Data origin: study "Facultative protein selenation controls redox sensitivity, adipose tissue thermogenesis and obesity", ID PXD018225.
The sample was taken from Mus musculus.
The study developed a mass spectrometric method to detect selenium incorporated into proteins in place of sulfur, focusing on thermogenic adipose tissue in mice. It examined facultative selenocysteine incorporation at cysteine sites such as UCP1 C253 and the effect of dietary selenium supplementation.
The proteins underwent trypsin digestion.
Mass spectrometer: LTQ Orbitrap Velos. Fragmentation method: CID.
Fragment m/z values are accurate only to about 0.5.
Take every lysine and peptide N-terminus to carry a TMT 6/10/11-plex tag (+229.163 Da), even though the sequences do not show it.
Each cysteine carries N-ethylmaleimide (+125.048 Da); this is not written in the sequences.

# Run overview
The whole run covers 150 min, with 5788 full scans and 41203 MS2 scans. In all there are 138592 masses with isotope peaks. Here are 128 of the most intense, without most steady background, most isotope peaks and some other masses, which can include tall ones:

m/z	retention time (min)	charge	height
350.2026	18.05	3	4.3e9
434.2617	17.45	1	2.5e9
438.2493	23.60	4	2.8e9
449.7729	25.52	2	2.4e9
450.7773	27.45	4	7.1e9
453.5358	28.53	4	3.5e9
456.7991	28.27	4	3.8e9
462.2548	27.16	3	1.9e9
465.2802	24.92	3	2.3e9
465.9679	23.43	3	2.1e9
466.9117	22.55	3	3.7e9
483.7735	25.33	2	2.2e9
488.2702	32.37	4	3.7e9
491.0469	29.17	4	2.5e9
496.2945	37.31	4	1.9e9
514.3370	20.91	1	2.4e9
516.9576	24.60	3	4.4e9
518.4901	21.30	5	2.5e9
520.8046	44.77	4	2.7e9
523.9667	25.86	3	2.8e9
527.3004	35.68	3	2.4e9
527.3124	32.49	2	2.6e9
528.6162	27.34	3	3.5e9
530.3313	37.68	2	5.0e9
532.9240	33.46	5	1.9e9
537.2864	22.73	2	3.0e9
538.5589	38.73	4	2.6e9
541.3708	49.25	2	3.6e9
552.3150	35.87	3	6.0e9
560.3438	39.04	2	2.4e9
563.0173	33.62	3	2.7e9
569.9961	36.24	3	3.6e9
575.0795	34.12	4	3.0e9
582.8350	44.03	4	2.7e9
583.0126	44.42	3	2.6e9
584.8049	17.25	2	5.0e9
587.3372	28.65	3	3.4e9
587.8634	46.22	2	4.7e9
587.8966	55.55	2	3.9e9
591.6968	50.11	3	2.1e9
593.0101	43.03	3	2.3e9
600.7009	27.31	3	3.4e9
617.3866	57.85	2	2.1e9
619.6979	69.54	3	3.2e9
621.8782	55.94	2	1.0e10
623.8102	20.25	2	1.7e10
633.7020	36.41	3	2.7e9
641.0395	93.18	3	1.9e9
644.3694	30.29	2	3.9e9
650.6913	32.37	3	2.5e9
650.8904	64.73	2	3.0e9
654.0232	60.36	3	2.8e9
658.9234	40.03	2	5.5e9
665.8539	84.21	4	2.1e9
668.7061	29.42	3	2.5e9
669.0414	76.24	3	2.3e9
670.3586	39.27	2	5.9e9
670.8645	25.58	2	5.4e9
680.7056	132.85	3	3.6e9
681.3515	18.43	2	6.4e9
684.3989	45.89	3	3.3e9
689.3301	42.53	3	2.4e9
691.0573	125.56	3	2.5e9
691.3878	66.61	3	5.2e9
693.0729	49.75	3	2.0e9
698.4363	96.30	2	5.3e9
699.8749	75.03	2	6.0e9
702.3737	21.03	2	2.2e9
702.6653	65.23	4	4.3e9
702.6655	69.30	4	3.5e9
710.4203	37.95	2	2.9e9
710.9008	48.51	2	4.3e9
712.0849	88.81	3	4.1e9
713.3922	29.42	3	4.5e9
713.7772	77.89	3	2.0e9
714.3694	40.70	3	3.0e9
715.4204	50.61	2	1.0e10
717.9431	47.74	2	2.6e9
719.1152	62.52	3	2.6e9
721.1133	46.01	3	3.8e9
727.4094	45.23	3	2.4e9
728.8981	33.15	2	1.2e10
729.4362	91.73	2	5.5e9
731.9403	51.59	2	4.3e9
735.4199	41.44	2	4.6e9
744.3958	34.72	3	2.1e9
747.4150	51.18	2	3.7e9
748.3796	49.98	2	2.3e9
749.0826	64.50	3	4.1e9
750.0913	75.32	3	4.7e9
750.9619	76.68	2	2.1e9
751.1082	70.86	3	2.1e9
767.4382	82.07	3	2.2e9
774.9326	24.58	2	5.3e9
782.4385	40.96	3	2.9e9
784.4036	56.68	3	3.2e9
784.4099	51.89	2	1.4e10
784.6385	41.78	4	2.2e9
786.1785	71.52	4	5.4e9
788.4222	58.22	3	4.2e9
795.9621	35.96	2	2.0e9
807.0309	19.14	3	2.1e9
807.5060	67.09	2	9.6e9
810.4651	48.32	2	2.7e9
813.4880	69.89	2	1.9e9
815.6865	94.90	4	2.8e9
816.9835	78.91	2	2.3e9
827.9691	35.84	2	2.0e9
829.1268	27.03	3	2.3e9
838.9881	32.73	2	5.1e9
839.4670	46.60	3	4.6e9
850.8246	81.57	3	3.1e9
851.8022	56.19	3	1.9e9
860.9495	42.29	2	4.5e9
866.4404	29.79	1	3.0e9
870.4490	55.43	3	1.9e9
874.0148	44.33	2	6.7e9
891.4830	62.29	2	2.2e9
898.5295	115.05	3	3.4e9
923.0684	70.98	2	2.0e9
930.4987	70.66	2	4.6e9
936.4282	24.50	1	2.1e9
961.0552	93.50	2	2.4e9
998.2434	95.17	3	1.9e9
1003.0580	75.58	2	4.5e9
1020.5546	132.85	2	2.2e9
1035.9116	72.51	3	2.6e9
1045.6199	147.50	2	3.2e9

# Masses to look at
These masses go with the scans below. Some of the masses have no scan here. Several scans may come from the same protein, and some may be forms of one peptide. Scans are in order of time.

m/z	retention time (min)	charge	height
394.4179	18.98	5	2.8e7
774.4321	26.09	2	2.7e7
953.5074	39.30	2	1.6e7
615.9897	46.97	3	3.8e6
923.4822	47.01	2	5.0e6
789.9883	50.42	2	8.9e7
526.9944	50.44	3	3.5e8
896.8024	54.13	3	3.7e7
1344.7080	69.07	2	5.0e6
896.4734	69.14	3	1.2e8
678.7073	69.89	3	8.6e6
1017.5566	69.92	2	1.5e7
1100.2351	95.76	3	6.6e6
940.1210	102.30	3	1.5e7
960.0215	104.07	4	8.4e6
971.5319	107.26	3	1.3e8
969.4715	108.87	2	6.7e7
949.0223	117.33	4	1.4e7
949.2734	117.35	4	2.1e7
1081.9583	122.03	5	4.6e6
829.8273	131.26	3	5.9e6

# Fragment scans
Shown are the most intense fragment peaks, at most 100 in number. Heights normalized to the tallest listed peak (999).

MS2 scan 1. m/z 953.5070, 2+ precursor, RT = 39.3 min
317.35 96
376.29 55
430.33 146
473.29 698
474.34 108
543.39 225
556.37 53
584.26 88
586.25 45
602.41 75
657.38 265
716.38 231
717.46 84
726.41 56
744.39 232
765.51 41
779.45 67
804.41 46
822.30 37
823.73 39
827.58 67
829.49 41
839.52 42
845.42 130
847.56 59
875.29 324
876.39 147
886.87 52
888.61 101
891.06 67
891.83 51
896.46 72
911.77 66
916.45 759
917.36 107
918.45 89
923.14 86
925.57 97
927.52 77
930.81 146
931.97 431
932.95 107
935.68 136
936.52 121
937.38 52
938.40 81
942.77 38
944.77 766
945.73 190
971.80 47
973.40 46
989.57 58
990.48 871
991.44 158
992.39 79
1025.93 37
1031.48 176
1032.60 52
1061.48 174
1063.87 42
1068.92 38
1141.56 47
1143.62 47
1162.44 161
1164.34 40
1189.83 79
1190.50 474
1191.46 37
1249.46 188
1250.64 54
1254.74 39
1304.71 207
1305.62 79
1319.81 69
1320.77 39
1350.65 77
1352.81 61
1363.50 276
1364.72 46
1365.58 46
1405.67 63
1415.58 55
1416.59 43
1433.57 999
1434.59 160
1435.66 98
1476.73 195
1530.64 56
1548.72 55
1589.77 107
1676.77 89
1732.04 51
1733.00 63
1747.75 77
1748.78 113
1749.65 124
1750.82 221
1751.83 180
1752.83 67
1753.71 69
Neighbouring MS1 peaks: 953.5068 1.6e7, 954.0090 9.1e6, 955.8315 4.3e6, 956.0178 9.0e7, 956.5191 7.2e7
Fragment annotation:
376.29,y1 +K
473.29,y2 +P
602.41,y3 +E
716.38,y4 +N
845.42,y5 +E
916.45,y6 +A
1031.48,y7 +D
1162.44,y8 +M
1249.46,y9 +S
1363.50,y10 +N
1476.73,y11 +L
1589.77,y12 +I
317.35,b1 +S
430.33,b2 +I
543.39,b3 +L
657.38,b4 +N
744.39,b5 +S
875.29,b6 +M
990.48,b7 +D
1061.48,b8 +A
1190.50,b9 +E
1304.71,b10 +N
1433.57,b11 +E
1530.64,b12 +P
584.26,y3-H2O
726.41,b5-H2O
973.40,b7-NH3
1415.58,b11-H2O
1405.67,a11
944.77,parent-H2O++
474.34,y2 13C
717.46,y4 13C
876.39,b6 13C
917.36,y6 13C
991.44,b7 13C
1032.60,y7 13C
1191.46,b9 13C
1250.64,y9 13C
1305.62,b10 13C
1434.59,b11 13C
Proposed sequence: SILNSMDAENEPK
Certainty: 0.99
Close rivals: none
From: Ubiquitin-protein ligase E3B (Ube3b, Q9ES34)

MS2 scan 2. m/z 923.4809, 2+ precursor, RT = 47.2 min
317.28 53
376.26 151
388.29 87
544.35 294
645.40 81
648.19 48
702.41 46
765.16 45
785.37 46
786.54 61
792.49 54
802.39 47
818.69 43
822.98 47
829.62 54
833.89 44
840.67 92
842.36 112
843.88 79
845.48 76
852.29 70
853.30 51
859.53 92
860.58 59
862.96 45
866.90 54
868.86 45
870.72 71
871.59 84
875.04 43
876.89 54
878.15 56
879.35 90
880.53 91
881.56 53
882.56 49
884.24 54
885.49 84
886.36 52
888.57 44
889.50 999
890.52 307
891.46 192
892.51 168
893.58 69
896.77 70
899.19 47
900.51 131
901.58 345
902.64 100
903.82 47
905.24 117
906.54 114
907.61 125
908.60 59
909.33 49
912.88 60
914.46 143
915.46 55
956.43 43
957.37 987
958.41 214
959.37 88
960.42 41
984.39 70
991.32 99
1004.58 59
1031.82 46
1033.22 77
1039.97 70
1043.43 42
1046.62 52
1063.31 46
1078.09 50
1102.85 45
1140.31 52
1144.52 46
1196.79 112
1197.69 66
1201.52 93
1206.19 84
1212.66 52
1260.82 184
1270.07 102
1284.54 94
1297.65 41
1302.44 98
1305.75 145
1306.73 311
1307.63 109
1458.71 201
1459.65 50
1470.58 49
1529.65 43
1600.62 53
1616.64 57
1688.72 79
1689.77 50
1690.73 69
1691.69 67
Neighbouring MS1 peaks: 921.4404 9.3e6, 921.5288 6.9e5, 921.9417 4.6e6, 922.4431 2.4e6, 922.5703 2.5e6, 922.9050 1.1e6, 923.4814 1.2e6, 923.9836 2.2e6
Fragment annotation:
376.26,y1 +K
544.35,y3 +PA
645.40,y4 +T
792.49,y5 +F
889.50,y6 +P
1004.58,y7 +D
1458.71,y10 +PCE
1529.65,y11 +A
317.28,b1 +S
388.29,b2 +A
842.36,b5 +PCE
957.37,b6 +D
1201.52,b8 +PF
1302.44,b9 +T
1470.58,b11 +PA
871.59,y6-H2O
1284.54,b9-H2O
914.46,parent-H2O++
890.52,y6 13C
958.41,b6 13C
1459.65,y10 13C
Proposed sequence: SAPCEDPFTPAK
Certainty: 0.99
Close rivals: none
From: Nuclear pore complex protein Nup153 (Nup153, E9Q3G8)

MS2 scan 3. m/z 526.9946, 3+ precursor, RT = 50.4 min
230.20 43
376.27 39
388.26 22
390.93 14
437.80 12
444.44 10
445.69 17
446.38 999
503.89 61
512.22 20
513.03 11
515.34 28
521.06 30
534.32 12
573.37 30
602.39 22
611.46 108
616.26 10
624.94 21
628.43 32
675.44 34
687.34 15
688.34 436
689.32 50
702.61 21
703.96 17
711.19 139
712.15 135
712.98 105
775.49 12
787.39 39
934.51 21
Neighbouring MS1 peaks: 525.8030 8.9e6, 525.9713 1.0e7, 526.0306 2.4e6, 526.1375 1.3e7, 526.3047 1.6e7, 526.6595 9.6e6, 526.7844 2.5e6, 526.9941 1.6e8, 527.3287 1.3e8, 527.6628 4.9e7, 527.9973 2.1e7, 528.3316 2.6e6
Fragment annotation:
376.27,y1 +K
446.38,y5++
503.89,y6++ +D
624.94,y8++ +LE
573.37,b3 +TLE
688.34,b4 +D
787.39,b5 +V
934.51,b6 +F
602.39,b8++ +LR
628.43,y3-NH3
521.06,parent-H2O+++
689.32,b4 13C
Proposed sequence: TLEDVFLRK
Certainty: 0.99
Close rivals: none
From: Small ribosomal subunit protein uS3m (Mrps24, Q9CQV5)

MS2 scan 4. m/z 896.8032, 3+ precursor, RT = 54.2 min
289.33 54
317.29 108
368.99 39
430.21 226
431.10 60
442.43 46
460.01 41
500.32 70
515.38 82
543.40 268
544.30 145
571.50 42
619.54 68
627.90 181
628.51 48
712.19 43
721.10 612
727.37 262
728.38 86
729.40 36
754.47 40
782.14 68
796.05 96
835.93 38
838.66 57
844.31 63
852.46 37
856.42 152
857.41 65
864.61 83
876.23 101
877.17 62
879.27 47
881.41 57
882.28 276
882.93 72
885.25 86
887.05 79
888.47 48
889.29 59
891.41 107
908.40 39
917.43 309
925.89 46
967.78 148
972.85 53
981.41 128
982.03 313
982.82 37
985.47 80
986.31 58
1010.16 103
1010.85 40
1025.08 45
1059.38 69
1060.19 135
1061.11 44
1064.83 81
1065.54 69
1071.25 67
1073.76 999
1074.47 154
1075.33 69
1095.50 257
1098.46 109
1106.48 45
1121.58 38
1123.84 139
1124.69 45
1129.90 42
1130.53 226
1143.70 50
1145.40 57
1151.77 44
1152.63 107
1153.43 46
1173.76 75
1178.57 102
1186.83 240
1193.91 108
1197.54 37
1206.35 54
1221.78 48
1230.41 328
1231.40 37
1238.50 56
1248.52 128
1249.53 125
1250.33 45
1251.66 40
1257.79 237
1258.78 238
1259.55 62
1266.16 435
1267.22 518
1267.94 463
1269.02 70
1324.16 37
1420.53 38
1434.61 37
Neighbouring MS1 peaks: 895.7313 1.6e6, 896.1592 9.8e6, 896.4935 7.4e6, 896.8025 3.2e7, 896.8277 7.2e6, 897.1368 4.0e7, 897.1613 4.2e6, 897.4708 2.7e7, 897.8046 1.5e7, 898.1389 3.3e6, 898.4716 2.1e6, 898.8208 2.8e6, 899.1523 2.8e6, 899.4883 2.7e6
Fragment annotation:
500.32,y5
727.37,y8 +GVA
856.42,y9 +E
985.47,y10 +E
1098.46,y11 +L
627.90,y12++ +R
721.10,y14++ +GE
835.93,y16++ +TE
967.78,y18++ +YT
1025.08,y19++ +N
1073.76,y20++ +P
1130.53,y21++ +L
1186.83,y22++ +L
317.29,b1 +S
430.21,b2 +L
543.40,b3 +L
754.47,b5 +PN
1434.61,b11
796.05,b12++ +R
852.46,b13++ +L
981.41,b15++ +EE
1010.16,b16++ +G
1095.50,b18++ +VA
1123.84,b19++ +G
1257.79,b22++ +GPN
515.38,a3
917.43,b6 or b14++
1248.52,b9 or b22-H2O++
431.10,b2 13C
728.38,y8 13C
857.41,y9 13C
986.31,y10 13C
Proposed sequence: SLLPNYTTEGERLEEGVAGGPNR
Certainty: 0.99
Close rivals: none
From: Ribosome quality control complex subunit TCF25 (Tcf25, Q8R3L2)

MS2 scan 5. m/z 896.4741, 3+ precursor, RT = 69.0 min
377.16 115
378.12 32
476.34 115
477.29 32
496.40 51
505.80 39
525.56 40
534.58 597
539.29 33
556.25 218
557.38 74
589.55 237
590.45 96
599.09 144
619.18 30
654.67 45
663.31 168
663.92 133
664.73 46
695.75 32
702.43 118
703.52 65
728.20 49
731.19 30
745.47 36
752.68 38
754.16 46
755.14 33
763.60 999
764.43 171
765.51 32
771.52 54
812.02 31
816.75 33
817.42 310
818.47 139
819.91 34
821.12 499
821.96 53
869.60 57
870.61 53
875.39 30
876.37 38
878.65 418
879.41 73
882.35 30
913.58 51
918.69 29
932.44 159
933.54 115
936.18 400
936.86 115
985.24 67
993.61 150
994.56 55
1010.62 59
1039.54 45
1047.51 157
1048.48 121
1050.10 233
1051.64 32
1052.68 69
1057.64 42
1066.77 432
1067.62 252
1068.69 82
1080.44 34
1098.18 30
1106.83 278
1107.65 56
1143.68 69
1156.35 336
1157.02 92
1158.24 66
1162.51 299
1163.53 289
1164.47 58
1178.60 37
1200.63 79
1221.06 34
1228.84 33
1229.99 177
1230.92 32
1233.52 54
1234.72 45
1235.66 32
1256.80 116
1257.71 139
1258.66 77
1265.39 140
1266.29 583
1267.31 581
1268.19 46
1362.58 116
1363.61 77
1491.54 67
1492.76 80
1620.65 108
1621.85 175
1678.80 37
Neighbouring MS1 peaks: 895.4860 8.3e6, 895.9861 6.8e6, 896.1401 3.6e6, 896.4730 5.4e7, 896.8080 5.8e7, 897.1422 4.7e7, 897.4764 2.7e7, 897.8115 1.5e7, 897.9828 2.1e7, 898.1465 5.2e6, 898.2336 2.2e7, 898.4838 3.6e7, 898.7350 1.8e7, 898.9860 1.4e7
Fragment annotation:
556.25,y6
913.58,y7 +K
1010.62,y8 +P
505.80,y8++
1067.62,y9 +G
534.58,y9++
599.09,y10++ +E
663.31,y11++ +E
763.60,y13++ +AE
821.12,y14++ +D
878.65,y15++ +D
936.18,y16++ +D
993.61,y17++ +D
1050.10,y18++ +L
1106.83,y19++ +L
1156.35,y20++ +V
377.16,b1 +F
476.34,b2 +V
702.43,b4 +LL
817.42,b5 +D
932.44,b6 +D
1047.51,b7 +D
1162.51,b8 +D
1233.52,b9 +A
1362.58,b10 +E
1620.65,b12 +EE
1066.77,b15++ +GPK
1143.68,b17++ +PG
1178.60,y10-H2O
378.12,b1 13C
477.29,b2 13C
557.38,y6 13C
703.52,b4 13C
818.47,b5 13C
933.54,b6 13C
1048.48,b7 13C
1068.69,y9 13C
1363.61,b10 13C
Proposed sequence: FVLLDDDDAEEEGPKPGLGGR
Certainty: 0.99
Close rivals: none
From: Ribosome quality control complex subunit TCF25 (Tcf25, Q8R3L2)

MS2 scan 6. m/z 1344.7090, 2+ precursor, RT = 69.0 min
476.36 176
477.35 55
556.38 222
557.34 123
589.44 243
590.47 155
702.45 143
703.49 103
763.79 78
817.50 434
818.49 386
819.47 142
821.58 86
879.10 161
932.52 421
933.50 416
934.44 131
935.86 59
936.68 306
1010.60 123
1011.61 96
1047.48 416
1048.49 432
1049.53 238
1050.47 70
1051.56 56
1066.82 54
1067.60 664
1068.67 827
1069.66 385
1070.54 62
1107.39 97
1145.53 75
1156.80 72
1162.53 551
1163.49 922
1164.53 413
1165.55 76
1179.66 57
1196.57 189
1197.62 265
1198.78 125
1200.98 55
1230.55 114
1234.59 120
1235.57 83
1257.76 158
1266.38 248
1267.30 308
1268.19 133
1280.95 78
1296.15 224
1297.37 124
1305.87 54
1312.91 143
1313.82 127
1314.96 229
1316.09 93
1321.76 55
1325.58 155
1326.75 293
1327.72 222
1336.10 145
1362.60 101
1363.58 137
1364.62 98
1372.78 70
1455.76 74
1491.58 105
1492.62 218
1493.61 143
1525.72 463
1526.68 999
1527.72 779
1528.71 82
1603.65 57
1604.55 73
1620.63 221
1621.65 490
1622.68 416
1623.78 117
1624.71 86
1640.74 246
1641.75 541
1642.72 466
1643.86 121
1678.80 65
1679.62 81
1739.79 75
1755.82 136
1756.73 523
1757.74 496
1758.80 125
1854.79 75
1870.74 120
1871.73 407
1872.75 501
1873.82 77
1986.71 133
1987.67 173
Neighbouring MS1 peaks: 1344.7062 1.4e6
Fragment annotation:
556.38,y6
1010.60,y8 +PK
1067.60,y9 +G
1196.57,y10 +E
1325.58,y11 +E
1525.72,y13 +AE
1640.74,y14 +D
1755.82,y15 +D
1870.74,y16 +D
935.86,y16++
476.36,b2 +FV
589.44,b3 +L
702.45,b4 +L
817.50,b5 +D
932.52,b6 +D
1047.48,b7 +D
1162.53,b8 +D
1362.60,b10 +AE
1491.58,b11 +E
1620.63,b12 +E
1179.66,y10-NH3
1145.53,b8-NH3
1603.65,b12-NH3
1756.73,b14-H2O
477.35,b2 13C
1011.61,y8 13C
1757.74,b14-H2O 13C
Proposed sequence: FVLLDDDDAEEEGPKPGLGGR with an M+1 precursor
Certainty: 0.99
Close rivals: none
From: Ribosome quality control complex subunit TCF25 (Tcf25, Q8R3L2)

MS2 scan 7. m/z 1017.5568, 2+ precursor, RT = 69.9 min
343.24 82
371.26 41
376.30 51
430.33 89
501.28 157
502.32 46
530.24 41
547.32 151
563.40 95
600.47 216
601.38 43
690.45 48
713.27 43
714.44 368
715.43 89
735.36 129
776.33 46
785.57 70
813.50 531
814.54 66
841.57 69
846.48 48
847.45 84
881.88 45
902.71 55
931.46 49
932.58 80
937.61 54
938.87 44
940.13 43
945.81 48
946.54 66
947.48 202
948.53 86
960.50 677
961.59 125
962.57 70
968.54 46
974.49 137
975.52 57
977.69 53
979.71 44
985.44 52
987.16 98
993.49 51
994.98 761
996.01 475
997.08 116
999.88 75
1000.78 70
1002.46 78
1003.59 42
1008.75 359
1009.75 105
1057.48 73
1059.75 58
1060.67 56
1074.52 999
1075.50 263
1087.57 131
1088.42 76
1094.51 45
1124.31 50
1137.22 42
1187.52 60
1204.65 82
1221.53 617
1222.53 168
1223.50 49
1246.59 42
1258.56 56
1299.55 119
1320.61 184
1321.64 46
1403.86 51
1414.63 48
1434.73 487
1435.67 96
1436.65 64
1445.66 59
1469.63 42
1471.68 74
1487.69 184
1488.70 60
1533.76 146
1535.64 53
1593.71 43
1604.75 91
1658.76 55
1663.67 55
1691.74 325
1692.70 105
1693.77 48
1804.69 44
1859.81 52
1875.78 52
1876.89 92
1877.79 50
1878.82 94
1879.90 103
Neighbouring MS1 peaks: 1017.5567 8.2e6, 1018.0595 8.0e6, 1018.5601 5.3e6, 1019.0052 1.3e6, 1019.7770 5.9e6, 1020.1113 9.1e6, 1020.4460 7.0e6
Fragment annotation:
547.32,y4
776.33,y6 +TQ
1074.52,y9 +PSN
1221.53,y10 +F
1320.61,y11 +V
1434.73,y12 +N
1533.76,y13 +V
1604.75,y14 +A
1691.74,y15 +S
846.48,y15++
343.24,b1 +I
430.33,b2 +S
501.28,b3 +A
600.47,b4 +V
714.44,b5 +N
813.50,b6 +V
960.50,b7 +F
1258.56,b10 +PSN
1487.69,b12 +TQ
530.24,y4-NH3
1204.65,y10-NH3
785.57,a6
932.58,a7
1008.75,parent-H2O++
502.32,b3 13C
601.38,b4 13C
715.43,b5 13C
814.54,b6 13C
961.59,b7 13C
1075.50,y9 13C
1222.53,y10 13C
1321.64,y11 13C
1435.67,y12 13C
1488.70,b12 13C
1692.70,y15 13C
Proposed sequence: ISAVNVFPSNTQPFQR
Certainty: 0.99
Close rivals: none
From: WD repeat and FYVE domain-containing protein 3 (Wdfy3, Q6VNB8)

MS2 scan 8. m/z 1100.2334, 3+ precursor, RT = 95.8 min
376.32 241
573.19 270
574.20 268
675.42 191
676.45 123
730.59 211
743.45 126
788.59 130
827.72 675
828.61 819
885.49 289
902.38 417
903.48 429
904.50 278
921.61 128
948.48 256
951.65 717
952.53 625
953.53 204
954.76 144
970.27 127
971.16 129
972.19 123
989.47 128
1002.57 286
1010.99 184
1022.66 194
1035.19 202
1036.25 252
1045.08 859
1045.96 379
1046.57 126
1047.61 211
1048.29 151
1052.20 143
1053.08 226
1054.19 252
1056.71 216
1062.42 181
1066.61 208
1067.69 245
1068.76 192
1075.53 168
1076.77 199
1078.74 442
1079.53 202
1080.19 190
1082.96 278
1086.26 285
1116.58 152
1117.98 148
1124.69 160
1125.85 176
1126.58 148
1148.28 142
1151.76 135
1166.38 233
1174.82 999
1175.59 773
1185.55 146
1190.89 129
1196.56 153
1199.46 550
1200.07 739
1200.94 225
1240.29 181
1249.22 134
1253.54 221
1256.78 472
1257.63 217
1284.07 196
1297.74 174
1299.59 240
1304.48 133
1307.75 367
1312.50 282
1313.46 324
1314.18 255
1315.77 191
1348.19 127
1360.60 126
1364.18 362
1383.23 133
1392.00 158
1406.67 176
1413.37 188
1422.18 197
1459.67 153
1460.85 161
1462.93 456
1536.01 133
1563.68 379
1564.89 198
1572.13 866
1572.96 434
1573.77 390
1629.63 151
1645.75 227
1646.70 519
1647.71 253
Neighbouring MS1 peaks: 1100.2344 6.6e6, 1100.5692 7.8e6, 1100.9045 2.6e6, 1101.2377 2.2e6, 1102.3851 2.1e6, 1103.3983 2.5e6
Fragment annotation:
376.32,y1 +K
675.42,y3 +WL
788.59,y4 +L
951.65,y5 +Y
1066.61,y6 +D
827.72,y9++ +KTE
970.27,y12++ +VAD
1199.46,y16++
1256.78,y17++ +D
1364.18,y19++ +IT
573.19,b2 +CD
902.38,b5 +ITD
1360.60,b9
1459.67,b10 +V
730.59,b10++
1645.75,b12 +AD
1174.82,b16++
1312.50,b18++ +YL
1126.58,b7-H2O
1460.85,b10 13C
Proposed sequence: CDITDNQSEVADKTEDYLWLK
Certainty: 0.99
Close rivals: none
From: Nuclear pore complex protein Nup93 (Nup93, Q8BJ71)

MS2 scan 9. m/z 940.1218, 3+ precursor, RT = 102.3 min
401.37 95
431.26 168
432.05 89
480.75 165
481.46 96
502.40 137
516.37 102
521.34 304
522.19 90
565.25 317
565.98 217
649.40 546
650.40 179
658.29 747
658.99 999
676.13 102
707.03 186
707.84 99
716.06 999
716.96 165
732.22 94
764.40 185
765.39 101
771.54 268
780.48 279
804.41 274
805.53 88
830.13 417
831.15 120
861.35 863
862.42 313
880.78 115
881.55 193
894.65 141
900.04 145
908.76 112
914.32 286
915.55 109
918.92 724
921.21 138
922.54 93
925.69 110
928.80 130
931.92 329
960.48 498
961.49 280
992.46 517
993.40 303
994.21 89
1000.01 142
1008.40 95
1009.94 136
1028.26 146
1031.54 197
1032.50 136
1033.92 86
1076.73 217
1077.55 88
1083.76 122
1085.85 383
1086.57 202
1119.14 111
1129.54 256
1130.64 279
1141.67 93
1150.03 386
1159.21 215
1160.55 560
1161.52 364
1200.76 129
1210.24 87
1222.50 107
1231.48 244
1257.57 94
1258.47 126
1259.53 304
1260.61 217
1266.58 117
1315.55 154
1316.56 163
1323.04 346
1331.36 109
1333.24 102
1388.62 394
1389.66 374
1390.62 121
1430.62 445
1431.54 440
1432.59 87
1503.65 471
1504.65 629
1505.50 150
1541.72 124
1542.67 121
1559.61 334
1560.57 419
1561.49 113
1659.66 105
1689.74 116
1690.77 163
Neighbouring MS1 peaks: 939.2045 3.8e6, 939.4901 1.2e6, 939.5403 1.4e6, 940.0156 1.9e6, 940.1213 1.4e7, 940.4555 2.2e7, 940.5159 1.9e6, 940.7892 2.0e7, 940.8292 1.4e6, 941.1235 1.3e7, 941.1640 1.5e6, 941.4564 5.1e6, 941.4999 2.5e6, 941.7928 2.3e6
Fragment annotation:
401.37,y3 +ILR
502.40,y4 +T
649.40,y5 +F
764.40,y6 +D
992.46,y7 +C
1129.54,y8 +H
565.25,y8++
1258.47,y9 +E
1315.55,y10 +G
658.29,y10++
1430.62,y11 +N(+0.98)
716.06,y11++
1559.61,y12 +E
780.48,y12++
830.13,y13++ +V
894.65,y14++ +E
1008.40,y17++ +GVA
1231.48,y20++ +YPW
521.34,b2 +QY
804.41,b4 +PW
861.35,b5 +G
960.48,b6 +V
1031.54,b7 +A
1160.55,b8 +E
1259.53,b9 +V
1388.62,b10 +E
1503.65,b11 +N(+0.98)
1560.57,b12 +G
1689.74,b13 +E
1085.85,b16++ +HCD
1159.21,b17++ +F
1323.04,b20++ +TIL
522.19,b2 13C
650.40,y5 13C
765.39,y6 13C
805.53,b4 13C
862.42,b5 13C
961.49,b6 13C
993.40,y7 13C
1032.50,b7 13C
1161.52,b8 13C
1260.61,b9 13C
1389.66,b10 13C
1431.54,y11 13C
1561.49,b12 13C
Proposed sequence: QYPWGVAEVEN(+0.98)GEHCDFTILR
Certainty: 0.98
Close rivals: none
From: Septin-7 (Septin7, O55131)

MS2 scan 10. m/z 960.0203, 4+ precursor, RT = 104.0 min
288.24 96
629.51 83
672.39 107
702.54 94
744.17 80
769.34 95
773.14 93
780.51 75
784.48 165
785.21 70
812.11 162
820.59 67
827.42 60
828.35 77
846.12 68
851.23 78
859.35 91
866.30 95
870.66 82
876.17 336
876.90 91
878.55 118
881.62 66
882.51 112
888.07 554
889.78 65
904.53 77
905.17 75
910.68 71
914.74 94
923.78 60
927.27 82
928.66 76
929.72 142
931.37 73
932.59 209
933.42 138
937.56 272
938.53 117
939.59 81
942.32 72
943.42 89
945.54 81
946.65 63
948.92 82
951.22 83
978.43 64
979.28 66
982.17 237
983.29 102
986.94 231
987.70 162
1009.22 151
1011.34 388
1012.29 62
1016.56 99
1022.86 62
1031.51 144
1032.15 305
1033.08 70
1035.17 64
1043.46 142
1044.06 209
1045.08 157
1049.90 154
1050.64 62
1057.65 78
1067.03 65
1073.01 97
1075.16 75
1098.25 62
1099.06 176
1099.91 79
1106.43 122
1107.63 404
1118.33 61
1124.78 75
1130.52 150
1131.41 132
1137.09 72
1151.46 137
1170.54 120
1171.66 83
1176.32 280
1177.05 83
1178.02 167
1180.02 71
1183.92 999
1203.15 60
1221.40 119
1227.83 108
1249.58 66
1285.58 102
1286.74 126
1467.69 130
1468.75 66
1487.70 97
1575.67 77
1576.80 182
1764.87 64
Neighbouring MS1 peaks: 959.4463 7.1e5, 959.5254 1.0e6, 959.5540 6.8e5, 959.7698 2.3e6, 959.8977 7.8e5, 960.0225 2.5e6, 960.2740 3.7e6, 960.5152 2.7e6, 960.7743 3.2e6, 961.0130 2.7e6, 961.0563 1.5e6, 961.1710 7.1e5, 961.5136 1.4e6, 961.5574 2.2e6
Fragment annotation:
288.24,y2 +IR
888.07,y14++
937.56,y15++ +V
986.94,y16++ +V
1044.06,y17++ +L
1107.63,y18++ +Q
1176.32,y19++ +H
784.48,y19+++
851.23,y21+++ +SI
927.27,y23+++ +ID
827.42,b5
1057.65,b7 +TE
1170.54,b8 +I
1285.58,b9 +D
812.11,b12++ +SIH
876.17,b13++ +Q
932.59,b14++ +L
982.17,b15++ +V
1031.51,b16++ +V
1183.92,b28+++
1137.09,b19-H2O++
1171.66,b8 13C
Proposed sequence: VLQQETEIDSIHQLVVGATENIKEGNEDIR with an M+1 precursor
Certainty: 0.90
Close rivals: none
From: Syntaxin-18 (Stx18, Q8VDS8)

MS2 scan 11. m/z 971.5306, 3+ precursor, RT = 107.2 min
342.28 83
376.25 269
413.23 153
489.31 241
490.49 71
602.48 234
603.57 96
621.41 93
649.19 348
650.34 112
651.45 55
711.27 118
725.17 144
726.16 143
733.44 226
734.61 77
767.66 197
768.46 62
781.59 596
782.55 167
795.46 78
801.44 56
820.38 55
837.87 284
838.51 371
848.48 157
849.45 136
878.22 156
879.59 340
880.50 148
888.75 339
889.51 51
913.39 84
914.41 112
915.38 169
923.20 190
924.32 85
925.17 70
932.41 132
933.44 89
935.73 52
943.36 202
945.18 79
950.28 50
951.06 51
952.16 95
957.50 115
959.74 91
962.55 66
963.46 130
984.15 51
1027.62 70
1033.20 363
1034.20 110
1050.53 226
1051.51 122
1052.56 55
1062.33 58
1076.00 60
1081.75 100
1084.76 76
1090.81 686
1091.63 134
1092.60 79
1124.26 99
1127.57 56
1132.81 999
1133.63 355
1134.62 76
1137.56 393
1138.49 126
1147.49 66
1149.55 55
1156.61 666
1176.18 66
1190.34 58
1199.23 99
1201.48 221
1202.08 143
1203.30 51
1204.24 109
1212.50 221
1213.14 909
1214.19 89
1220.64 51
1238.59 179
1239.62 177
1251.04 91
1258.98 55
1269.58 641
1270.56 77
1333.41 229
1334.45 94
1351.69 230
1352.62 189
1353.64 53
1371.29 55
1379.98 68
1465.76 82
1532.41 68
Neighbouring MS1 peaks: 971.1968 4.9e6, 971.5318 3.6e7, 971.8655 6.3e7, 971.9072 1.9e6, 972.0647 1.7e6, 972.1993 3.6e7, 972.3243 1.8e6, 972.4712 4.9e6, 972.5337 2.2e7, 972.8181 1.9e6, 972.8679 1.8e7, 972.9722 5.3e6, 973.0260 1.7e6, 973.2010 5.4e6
Fragment annotation:
376.25,y1 +K
489.31,y2 +I
602.48,y3 +L
733.44,y4 +M
848.48,y5 +D
963.46,y6 +D
1050.53,y7 +S
1137.56,y8 +S
1238.59,y9 +T
1351.69,y10 +L
837.87,b12++
888.75,b13++ +T
1033.20,b16++ +SSD
1090.81,b17++ +D
1212.50,b19++ +ML
1269.58,b20++ +I
1220.64,y9-H2O
957.50,b6-H2O
879.59,b13-H2O++
923.20,b14-H2O++
1081.75,b17-H2O++
781.59,b11++ or y19+++
490.49,y2 13C
603.57,y3 13C
734.61,y4 13C
1051.51,y7 13C
1138.49,y8 13C
1352.62,y10 13C
Proposed sequence: CIAVHPTQPFILTSSDDMLIK
Certainty: 0.99
Close rivals: none
From: Coatomer subunit beta' (Copb2, O55029)

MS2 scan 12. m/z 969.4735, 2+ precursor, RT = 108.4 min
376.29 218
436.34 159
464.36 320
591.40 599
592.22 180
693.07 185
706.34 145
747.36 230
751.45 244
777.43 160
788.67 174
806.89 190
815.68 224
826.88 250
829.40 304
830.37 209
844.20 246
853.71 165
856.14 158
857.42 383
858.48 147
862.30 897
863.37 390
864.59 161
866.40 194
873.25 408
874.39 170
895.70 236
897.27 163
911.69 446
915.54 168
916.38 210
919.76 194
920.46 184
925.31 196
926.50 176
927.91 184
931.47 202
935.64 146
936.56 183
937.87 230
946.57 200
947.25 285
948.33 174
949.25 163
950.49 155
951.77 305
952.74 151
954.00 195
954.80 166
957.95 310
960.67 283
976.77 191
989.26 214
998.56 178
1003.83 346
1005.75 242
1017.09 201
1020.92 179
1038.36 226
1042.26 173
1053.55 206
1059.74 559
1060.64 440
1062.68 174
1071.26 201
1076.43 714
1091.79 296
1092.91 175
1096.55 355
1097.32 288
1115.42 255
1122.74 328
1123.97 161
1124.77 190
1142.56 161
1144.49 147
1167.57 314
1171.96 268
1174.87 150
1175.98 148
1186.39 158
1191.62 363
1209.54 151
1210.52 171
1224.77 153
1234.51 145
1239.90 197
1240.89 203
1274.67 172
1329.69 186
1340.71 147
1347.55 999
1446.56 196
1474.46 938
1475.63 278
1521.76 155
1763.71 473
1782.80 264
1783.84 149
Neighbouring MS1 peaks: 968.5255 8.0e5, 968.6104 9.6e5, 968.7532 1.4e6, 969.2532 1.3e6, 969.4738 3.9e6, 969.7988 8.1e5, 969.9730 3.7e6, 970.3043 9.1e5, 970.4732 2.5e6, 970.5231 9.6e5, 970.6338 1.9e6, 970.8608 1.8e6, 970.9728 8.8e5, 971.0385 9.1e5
Fragment annotation:
591.40,y5
706.34,y6 +D
777.43,y7 +A
1076.43,y9 +IW
1191.62,y10 +D
1474.46,y13 +PGE
464.36,b2 +SF
747.36,b5 +PGE
862.30,b6 +D
1347.55,b10
1446.56,b11 +V
1763.71,b14 +MAD
844.20,b6-H2O
1329.69,b10-H2O
436.34,a2
960.67,parent-H2O++
592.22,y5 13C
863.37,b6 13C
1475.63,y13 13C
Proposed sequence: SFPGEDIWADVMADR
Certainty: 0.99
Close rivals: none
From: NAD-dependent protein deacetylase sirtuin-3 (Sirt3, Q8R104)

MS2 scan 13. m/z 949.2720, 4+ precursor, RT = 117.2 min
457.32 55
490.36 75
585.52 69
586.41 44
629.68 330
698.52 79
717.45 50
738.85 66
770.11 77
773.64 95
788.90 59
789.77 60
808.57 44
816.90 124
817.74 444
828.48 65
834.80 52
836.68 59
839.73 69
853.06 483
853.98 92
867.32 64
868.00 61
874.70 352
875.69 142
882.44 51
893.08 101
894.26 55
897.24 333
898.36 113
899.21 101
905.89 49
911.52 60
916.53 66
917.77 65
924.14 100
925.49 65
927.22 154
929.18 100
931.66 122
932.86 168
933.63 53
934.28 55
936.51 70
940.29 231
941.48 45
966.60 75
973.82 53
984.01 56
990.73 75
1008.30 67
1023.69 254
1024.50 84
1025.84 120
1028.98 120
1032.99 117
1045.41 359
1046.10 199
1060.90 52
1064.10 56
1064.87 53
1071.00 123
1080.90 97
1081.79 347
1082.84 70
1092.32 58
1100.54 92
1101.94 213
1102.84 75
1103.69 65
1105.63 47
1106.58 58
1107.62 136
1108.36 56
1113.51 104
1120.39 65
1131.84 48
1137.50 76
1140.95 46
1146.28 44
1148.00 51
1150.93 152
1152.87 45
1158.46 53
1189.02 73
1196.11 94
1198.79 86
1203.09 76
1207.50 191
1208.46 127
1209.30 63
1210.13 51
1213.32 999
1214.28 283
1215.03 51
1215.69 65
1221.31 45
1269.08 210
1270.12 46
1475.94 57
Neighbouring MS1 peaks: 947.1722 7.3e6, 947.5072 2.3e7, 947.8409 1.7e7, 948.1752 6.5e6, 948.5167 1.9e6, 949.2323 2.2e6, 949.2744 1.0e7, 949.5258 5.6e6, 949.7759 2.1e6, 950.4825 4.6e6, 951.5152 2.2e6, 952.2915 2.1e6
Fragment annotation:
490.36,y2 +NK
773.64,y5 +GIL
874.70,y6 +T
817.74,y12++
932.86,y14++ +DD
1045.41,y16++ +PE
897.24,y19+++ +NKQ
940.29,y20+++ +E
1032.99,y22+++ +FM
1113.51,y24+++ +QL
457.32,b2 +NL
1105.63,b7
853.06,b10++ +NKQ
1023.69,b13++ +PED
1080.90,b14++ +D
1269.08,b17++ +LFD
1100.54,y17-H2O++
828.48,b5-NH3
875.69,y6 13C
Proposed sequence: NLQLFMENKQPEDDLFDRLN(+0.98)TGILNK
Certainty: 0.35
Close rivals: NLQLFMENKQPEDDLFDRLNTGILNK with an M+1 precursor (0.15); NLQLFMENKQ(+0.98)PEDDLFDRLNTGILNK (0.15); NLQLFMENKQPEDDLFDRLNTGILN(+0.98)K (0.15)
From: DNA topoisomerase 1 (Top1, Q04750), if the peptide is right

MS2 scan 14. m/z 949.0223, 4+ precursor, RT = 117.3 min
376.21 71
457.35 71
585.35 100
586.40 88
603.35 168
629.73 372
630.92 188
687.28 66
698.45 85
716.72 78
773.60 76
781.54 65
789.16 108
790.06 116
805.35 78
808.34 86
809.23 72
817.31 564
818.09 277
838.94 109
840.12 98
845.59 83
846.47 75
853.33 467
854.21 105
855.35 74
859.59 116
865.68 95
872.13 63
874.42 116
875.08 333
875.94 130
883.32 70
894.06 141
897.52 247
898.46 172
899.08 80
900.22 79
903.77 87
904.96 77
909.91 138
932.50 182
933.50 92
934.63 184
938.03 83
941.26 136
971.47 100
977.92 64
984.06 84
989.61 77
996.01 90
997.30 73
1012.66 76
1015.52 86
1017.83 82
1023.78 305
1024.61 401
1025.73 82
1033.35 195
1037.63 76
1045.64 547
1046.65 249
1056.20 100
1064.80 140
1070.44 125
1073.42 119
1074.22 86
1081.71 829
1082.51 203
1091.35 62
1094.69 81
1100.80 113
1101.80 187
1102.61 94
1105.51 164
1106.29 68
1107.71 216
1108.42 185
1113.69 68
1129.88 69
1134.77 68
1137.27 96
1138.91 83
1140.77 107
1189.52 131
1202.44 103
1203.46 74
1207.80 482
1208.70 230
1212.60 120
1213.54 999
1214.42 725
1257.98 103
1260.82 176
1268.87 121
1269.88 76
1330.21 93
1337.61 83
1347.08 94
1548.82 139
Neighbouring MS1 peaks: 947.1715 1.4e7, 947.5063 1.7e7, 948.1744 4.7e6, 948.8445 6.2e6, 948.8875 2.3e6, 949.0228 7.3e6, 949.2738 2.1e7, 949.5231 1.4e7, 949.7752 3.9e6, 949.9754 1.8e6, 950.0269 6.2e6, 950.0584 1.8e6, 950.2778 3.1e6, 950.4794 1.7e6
Fragment annotation:
376.21,y1 +K
603.35,y3 +LN
716.72,y4 +I
773.60,y5 +G
1101.80,y8 +LNT
1257.98,y9 +R
629.73,y9++
817.31,y12++ +LFD
932.50,y14++ +DD
1070.44,y23+++
457.35,b2 +NL
585.35,b3 +Q
698.45,b4 +L
845.59,b5 +F
1105.51,b7 +ME
789.16,b9++ +NK
853.33,b10++ +Q
1023.78,b13++ +PED
1268.87,b17++
1347.08,b18++ +R
971.47,y7-NH3
874.42,y6 or y13++
1102.61,y8 13C
Proposed sequence: NLQLFMENKQPEDDLFDRLNTGILNK
Certainty: 0.99
Close rivals: none
From: DNA topoisomerase 1 (Top1, Q04750)

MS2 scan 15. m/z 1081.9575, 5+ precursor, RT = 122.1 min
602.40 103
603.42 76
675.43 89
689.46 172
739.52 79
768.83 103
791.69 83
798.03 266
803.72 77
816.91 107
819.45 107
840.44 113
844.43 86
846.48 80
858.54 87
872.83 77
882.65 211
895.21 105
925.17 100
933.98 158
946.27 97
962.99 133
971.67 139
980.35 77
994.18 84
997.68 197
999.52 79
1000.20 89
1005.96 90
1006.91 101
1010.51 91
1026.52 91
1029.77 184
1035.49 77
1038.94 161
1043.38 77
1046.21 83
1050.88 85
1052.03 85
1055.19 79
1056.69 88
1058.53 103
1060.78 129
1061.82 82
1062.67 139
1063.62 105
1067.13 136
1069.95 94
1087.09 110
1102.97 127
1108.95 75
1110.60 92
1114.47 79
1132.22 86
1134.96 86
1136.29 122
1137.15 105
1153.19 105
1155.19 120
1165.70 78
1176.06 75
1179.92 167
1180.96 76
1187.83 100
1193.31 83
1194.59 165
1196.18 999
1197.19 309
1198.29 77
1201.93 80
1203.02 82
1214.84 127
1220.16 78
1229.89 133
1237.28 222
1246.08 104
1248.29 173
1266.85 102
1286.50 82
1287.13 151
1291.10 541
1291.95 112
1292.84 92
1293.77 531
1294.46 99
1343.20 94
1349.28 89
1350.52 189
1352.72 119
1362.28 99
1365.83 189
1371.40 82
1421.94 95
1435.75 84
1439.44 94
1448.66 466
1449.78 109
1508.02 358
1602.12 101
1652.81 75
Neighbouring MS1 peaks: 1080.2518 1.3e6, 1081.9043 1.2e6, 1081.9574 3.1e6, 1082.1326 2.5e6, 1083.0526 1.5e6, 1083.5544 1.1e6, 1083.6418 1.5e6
Fragment annotation: none made
Proposed sequence: unknown

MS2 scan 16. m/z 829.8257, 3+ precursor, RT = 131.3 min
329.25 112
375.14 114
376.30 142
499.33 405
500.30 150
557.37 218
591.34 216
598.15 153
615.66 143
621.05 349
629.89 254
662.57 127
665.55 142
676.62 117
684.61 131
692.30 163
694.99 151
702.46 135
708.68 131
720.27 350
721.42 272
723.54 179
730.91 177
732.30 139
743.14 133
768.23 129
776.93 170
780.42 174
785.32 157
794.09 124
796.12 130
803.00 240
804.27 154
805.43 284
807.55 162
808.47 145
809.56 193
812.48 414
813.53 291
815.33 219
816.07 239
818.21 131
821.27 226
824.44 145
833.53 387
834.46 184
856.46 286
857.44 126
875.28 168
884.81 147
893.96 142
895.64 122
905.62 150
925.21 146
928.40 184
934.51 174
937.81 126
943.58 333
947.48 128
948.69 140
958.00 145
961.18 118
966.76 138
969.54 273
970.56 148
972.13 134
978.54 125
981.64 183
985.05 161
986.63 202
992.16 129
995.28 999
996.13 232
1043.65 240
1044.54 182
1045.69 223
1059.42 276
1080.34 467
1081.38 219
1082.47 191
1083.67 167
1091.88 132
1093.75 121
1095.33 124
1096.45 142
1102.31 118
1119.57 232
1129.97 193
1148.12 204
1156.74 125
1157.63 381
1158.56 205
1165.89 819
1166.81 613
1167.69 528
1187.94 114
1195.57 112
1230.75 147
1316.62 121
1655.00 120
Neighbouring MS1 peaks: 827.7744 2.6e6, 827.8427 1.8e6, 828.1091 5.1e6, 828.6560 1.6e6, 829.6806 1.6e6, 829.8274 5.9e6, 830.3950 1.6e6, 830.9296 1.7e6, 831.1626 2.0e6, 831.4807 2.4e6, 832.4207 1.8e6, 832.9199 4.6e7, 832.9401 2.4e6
Fragment annotation:
499.33,y4
856.46,y5 +K
969.54,y6 +L
615.66,y8++ +FL
1655.00,y12
884.81,y13++ +L
1080.34,y15++ +CY
329.25,b1 +V
557.37,b2 +C
720.27,b3 +Y
833.53,b4 +L
1157.63,b7 +PLN
629.89,b8++ +T
995.28,b12++
621.05,b8-H2O++
692.30,a3
1043.65,b6 or b13++
500.30,y4 13C
834.46,b4 13C
857.44,y5 13C
970.56,y6 13C
1158.56,b7 13C
Proposed sequence: VCYLPLNTFLLKPVQR
Certainty: 0.99
Close rivals: none
From: FERM, ARHGEF and pleckstrin domain-containing protein 2 (Farp2, Q91VS8)

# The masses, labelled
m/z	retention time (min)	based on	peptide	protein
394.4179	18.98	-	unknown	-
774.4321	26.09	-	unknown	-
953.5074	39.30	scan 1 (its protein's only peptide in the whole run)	SILNSMDAENEPK	Ube3b (rests on one peptide)
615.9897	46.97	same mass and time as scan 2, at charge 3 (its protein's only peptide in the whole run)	SAPCEDPFTPAK	Nup153 (rests on one peptide)
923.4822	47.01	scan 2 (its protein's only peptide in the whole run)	SAPCEDPFTPAK	Nup153 (rests on one peptide)
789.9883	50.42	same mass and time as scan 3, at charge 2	TLEDVFLRK	Mrps24
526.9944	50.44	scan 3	TLEDVFLRK	Mrps24
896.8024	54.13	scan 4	SLLPNYTTEGERLEEGVAGGPNR	Tcf25
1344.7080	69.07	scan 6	FVLLDDDDAEEEGPKPGLGGR with an M+1 precursor	Tcf25
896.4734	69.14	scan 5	FVLLDDDDAEEEGPKPGLGGR	Tcf25
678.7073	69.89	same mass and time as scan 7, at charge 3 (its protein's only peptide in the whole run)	ISAVNVFPSNTQPFQR	Wdfy3 (rests on one peptide)
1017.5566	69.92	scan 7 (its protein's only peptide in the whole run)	ISAVNVFPSNTQPFQR	Wdfy3 (rests on one peptide)
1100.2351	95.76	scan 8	CDITDNQSEVADKTEDYLWLK	Nup93
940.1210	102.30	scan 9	QYPWGVAEVEN(+0.98)GEHCDFTILR	Septin7
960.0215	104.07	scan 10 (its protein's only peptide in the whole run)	VLQQETEIDSIHQLVVGATENIKEGNEDIR with an M+1 precursor	Stx18 (rests on one peptide)
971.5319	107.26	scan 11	CIAVHPTQPFILTSSDDMLIK	Copb2
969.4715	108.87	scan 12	SFPGEDIWADVMADR	Sirt3
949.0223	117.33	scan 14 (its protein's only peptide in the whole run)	NLQLFMENKQPEDDLFDRLNTGILNK	Top1 (rests on one peptide)
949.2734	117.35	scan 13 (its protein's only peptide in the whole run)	NLQLFMENKQPEDDLFDRLN(+0.98)TGILNK (only a guess)	Top1, if the peptide is right (rests on one peptide)
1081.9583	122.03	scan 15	unknown	-
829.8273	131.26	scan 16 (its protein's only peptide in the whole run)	VCYLPLNTFLLKPVQR	Farp2 (rests on one peptide)

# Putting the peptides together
- Scans 4, 5 and 6: 2 peptides of Ribosome quality control complex subunit TCF25 (Tcf25, Q8R3L2). These scans cover residues 26-46 and 616-638 of its 676 residues.